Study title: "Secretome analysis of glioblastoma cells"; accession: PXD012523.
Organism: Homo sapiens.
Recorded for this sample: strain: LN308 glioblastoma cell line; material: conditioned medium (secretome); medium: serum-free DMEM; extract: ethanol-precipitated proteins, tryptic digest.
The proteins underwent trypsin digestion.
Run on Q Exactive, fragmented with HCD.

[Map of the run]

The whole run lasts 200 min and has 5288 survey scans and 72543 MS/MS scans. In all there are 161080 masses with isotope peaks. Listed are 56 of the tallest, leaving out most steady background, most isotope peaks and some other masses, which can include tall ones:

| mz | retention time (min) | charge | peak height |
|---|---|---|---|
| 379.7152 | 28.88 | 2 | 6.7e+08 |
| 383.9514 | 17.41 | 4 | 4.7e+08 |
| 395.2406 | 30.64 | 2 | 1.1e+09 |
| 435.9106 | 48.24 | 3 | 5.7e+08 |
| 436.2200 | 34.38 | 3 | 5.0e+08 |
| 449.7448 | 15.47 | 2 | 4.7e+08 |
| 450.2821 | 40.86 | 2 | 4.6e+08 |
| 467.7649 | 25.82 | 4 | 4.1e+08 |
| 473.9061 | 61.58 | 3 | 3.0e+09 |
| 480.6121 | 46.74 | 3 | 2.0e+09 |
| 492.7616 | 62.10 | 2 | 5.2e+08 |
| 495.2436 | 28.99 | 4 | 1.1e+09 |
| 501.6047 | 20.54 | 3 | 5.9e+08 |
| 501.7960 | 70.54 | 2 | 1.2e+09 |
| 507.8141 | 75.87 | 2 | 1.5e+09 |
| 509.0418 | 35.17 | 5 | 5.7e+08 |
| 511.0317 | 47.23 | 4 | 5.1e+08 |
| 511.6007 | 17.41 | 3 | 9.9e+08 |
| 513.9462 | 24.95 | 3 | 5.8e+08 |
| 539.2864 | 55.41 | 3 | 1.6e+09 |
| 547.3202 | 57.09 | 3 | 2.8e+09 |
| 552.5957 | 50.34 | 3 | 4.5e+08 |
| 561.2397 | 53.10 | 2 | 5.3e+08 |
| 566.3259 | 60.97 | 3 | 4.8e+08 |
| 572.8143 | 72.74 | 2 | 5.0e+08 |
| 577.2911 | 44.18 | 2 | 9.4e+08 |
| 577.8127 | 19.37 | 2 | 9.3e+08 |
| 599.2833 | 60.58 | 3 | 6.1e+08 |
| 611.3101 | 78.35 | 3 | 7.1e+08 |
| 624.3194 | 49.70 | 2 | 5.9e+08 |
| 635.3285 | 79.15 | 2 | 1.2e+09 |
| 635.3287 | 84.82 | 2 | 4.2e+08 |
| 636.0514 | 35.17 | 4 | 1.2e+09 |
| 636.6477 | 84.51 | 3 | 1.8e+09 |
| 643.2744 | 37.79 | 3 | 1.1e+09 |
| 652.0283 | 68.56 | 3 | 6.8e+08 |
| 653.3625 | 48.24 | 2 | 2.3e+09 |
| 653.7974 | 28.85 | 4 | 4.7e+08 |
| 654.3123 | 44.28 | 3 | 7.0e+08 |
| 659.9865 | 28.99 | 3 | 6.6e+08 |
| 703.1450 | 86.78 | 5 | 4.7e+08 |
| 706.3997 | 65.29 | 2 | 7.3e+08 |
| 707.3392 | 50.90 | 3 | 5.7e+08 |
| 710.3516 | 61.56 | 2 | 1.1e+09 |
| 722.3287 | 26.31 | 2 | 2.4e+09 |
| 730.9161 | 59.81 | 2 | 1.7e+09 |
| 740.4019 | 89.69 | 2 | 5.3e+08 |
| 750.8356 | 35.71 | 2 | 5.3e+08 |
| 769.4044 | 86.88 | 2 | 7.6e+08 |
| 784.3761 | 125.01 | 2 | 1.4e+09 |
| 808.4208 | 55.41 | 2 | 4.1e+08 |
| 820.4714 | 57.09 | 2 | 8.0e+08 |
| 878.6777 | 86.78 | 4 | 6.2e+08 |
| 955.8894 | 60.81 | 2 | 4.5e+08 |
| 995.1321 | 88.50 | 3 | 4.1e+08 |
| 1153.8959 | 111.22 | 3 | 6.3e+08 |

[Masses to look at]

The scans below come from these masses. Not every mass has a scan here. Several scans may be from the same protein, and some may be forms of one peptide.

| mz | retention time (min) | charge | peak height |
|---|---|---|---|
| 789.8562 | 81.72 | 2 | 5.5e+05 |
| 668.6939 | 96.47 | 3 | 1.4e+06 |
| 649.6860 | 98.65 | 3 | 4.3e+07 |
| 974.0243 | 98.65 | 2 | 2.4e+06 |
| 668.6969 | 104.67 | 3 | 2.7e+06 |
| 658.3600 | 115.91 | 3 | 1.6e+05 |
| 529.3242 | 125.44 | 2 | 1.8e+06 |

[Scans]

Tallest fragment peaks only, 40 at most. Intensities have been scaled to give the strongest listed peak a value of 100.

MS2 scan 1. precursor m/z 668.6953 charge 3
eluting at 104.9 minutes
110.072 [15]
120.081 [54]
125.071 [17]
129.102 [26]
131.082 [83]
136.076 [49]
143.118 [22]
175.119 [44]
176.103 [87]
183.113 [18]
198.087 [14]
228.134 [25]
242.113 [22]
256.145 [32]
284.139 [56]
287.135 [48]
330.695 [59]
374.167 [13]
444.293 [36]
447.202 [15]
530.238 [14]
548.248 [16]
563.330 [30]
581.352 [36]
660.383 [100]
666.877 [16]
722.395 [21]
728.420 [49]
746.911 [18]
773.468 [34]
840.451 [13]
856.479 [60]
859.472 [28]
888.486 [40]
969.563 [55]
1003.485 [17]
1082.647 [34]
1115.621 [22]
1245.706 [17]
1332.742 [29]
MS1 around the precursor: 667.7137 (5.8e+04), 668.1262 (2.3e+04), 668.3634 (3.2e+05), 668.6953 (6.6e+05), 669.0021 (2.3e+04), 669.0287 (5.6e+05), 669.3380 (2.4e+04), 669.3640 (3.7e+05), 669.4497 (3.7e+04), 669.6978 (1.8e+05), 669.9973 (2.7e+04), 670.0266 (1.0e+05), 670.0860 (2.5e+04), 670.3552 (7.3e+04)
Fragment ions: 175.119 = y1 +R; 444.293 = y4 +GLV; 581.352 = y5 +H; 728.420 = y6 +F; 856.479 = y7 +Q; 969.563 = y8 +L; 1082.647 = y9 +L; 1245.706 = y10 +Y; 1332.742 = y11 +S; 666.877 = y11(2+); 859.472 = y15(2+); 287.135 = b2 +(cam)-TQ; 374.167 = b3 +S; 722.395 = y12-NH3(2+); 131.082 = a1; 110.072 = immonium H; 120.081 = immonium F; 136.076 = immonium Y
First choice: (cam)-TQSGLQSYLLQFHGLVR - 65%

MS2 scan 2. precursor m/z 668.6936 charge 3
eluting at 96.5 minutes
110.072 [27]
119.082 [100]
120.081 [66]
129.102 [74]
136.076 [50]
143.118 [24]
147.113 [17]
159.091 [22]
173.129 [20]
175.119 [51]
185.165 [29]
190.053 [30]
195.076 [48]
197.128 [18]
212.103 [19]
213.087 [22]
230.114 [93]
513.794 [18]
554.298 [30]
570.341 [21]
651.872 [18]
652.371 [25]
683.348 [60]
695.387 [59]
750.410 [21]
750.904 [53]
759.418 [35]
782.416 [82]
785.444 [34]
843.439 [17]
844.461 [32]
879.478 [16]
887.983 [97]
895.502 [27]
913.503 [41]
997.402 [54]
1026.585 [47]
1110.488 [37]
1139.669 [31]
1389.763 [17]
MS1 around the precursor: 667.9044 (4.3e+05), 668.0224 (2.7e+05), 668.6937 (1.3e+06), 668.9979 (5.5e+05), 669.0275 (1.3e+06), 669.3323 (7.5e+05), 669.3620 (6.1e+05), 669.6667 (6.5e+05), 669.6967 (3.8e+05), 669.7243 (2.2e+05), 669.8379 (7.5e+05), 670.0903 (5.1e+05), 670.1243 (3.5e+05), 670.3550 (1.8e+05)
Fragment ions: 175.119 = y1 +R; 785.444 = y6; 913.503 = y7 +Q; 1026.585 = y8 +L; 513.794 = y8(2+); 1139.669 = y9 +L; 570.341 = y9(2+); 651.872 = y10(2+) +Y; 1389.763 = y11 +S; 695.387 = y11(2+); 759.418 = y12(2+) +Q; 844.461 = y14(2+) +GL; 887.983 = y15(2+) +S; 230.114 = b2 +TQ; 750.410 = y12-H2O(2+); 750.904 = y12-NH3(2+); 879.478 = y15-NH3(2+); 212.103 = b2-H2O; 213.087 = b2-NH3; 110.072 = immonium H; 120.081 = immonium F; 136.076 = immonium Y; 652.371 = y10(2+) 13C
First choice: TQSGLQSYLLQFH(cam)GLVR - 70%

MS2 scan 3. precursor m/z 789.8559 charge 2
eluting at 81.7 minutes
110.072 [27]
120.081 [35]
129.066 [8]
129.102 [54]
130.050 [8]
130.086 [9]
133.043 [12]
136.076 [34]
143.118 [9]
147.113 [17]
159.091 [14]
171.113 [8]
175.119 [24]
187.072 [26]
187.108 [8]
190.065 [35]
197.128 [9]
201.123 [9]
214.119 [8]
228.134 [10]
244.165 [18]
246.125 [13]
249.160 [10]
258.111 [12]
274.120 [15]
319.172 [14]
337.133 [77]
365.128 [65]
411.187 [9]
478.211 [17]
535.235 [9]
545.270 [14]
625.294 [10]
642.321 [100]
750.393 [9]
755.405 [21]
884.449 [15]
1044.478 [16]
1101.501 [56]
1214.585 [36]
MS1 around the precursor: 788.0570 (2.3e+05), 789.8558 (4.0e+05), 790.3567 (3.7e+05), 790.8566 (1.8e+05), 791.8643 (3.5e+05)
Fragment ions: 175.119 = y1 +R; 319.172 = y3 +GS; 545.270 = y5 +PE; 642.321 = y6 +P; 755.405 = y7 +L; 884.449 = y8 +E; 1044.478 = y9 +C(cam); 1101.501 = y10 +G; 1214.585 = y11 +L; 365.128 = b2 +(cam)-C(cam)F; 478.211 = b3 +L; 535.235 = b4 +G; 625.294 = y6-NH3; 190.065 = a1; 337.133 = a2; 143.118 = LG-CO internal; 171.113 = LG internal; 187.072 = EG internal; 120.081 = immonium F; 133.043 = immonium C(cam)
First choice: (cam)-C(cam)FLGC(cam)ELPPEGSR - 70%

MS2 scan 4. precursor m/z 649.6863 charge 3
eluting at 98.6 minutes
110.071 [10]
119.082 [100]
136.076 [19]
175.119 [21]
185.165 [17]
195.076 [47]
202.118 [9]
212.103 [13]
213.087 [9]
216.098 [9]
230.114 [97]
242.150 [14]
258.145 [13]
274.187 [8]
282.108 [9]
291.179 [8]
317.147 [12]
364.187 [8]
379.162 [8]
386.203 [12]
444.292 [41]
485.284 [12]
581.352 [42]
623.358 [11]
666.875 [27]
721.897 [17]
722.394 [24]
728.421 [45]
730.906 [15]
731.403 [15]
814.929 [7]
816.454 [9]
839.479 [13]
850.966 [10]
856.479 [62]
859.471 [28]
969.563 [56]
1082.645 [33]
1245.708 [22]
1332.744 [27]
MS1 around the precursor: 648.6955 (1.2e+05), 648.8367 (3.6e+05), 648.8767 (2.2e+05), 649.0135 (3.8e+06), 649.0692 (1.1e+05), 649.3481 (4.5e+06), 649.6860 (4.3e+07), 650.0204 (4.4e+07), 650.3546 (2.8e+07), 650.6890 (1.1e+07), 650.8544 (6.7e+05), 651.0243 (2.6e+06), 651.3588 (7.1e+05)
Fragment ions: 175.119 = y1 +R; 274.187 = y2 +V; 444.292 = y4 +GL; 581.352 = y5 +H; 291.179 = y5(2+); 728.421 = y6 +F; 856.479 = y7 +Q; 969.563 = y8 +L; 485.284 = y8(2+); 1082.645 = y9 +L; 1245.708 = y10 +Y; 623.358 = y10(2+); 1332.744 = y11 +S; 666.875 = y11(2+); 730.906 = y12(2+) +Q; 859.471 = y15(2+) +SGL; 230.114 = b2 +TQ; 317.147 = b3 +S; 721.897 = y12-H2O(2+); 722.394 = y12-NH3(2+); 850.966 = y15-NH3(2+); 212.103 = b2-H2O; 213.087 = b2-NH3; 202.118 = a2; 216.098 = QS internal; 242.150 = LQ internal; 258.145 = SGL internal; 364.187 = SYL internal; 379.162 = QSY internal; 386.203 = QSGL internal; 110.071 = immonium H; 136.076 = immonium Y; 731.403 = y12(2+) 13C
First choice: TQSGLQSYLLQFHGLVR - 99%

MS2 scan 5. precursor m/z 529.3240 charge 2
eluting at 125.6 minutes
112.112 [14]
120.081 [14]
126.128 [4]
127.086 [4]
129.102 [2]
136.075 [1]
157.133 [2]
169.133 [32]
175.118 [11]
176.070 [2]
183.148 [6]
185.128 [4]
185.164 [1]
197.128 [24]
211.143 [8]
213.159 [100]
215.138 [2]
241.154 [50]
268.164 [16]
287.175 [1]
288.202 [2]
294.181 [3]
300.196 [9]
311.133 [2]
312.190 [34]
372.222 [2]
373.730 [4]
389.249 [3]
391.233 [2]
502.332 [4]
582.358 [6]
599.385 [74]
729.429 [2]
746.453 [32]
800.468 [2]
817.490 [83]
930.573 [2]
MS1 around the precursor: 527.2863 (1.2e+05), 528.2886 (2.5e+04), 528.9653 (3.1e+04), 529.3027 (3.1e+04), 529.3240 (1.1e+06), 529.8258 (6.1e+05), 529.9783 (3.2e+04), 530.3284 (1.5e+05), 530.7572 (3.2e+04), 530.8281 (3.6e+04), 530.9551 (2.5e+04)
Fragment ions: 175.118 = y1 +R; 288.202 = y2 +I; 389.249 = y3 +T; 502.332 = y4 +L; 599.385 = y5 +P; 300.196 = y5(2+); 746.453 = y6 +F; 373.730 = y6(2+); 817.490 = y7 +A; 930.573 = y8 +L; 241.154 = b2 +(+26)-TL; 312.190 = b3 +A; 372.222 = y3-NH3; 582.358 = y5-NH3; 729.429 = y6-NH3; 800.468 = y7-NH3; 294.181 = b3-H2O; 213.159 = a2; 157.133 = LA-CO internal; 183.148 = PL-CO internal; 185.128 = LA internal; 197.128 = LT-H2O internal; 211.143 = PL internal; 215.138 = LT internal; 120.081 = immonium F
First choice: (+26)-TLAFPLTIR - 80%

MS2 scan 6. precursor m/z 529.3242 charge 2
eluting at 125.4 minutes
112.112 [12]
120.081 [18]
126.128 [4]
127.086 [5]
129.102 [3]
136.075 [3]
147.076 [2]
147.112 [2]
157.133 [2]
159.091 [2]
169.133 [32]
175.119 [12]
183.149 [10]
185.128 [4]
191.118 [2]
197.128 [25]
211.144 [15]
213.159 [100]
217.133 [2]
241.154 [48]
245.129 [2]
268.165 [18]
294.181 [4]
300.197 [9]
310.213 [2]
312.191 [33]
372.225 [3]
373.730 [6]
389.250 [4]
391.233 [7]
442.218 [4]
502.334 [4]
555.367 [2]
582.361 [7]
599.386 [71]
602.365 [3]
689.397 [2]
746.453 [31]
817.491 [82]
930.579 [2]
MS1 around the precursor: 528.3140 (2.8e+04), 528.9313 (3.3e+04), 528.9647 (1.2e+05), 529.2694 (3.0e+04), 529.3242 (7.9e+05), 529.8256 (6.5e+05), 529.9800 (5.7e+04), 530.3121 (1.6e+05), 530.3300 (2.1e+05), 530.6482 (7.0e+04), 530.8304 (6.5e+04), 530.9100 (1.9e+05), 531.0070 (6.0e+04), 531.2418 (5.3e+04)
Fragment ions: 175.119 = y1 +R; 389.250 = y3 +TI; 502.334 = y4 +L; 599.386 = y5 +P; 300.197 = y5(2+); 746.453 = y6 +F; 373.730 = y6(2+); 817.491 = y7 +A; 930.579 = y8 +L; 241.154 = b2 +(+26)-TL; 312.191 = b3 +A; 372.225 = y3-NH3; 582.361 = y5-NH3; 294.181 = b3-H2O; 213.159 = a2; 157.133 = LA-CO internal; 183.149 = PL-CO internal; 185.128 = LA internal; 211.144 = PL internal; 217.133 = FP-CO internal; 245.129 = FP internal; 120.081 = immonium F
First choice: (+26)-TLAFPLTIR - 80%

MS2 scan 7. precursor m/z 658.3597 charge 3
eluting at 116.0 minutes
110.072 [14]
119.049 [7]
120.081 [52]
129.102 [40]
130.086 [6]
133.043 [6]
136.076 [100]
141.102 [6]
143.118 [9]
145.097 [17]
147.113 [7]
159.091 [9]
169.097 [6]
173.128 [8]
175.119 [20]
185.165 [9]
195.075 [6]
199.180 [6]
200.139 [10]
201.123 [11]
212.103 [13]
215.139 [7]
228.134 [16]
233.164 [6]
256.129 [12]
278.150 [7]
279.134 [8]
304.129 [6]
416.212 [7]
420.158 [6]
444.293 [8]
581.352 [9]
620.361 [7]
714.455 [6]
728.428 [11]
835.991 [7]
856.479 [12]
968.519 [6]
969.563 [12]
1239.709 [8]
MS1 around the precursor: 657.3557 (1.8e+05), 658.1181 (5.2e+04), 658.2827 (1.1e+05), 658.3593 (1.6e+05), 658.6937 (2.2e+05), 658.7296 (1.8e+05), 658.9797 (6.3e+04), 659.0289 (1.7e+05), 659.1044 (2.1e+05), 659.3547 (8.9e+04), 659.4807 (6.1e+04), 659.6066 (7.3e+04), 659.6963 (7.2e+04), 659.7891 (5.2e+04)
Fragment ions: 175.119 = y1 +R; 444.293 = y4 +GLV; 581.352 = y5 +H; 856.479 = y7 +QF; 969.563 = y8 +L; 256.129 = b2 +(+26)-TQ; 228.134 = a2; 110.072 = immonium H; 120.081 = immonium F; 136.076 = immonium Y
First choice: (+26)-TQSGLQSYLLQFHGLVR - 40%

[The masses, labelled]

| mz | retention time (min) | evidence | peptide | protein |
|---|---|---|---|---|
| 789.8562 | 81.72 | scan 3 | (cam)-C(cam)FLGC(cam)ELPPEGSR (uncertain) | PROCR, if the peptide is right |
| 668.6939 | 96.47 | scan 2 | TQSGLQSYLLQFH(cam)GLVR (uncertain) | PROCR, if the peptide is right |
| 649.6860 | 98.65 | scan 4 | TQSGLQSYLLQFHGLVR | PROCR |
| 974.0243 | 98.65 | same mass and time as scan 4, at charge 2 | TQSGLQSYLLQFHGLVR | PROCR |
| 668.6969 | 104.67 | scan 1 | (cam)-TQSGLQSYLLQFHGLVR (uncertain) | PROCR, if the peptide is right |
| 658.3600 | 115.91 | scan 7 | (+26)-TQSGLQSYLLQFHGLVR (only a guess) | PROCR, if the peptide is right |
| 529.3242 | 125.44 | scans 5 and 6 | (+26)-TLAFPLTIR (uncertain) | PROCR, if the peptide is right |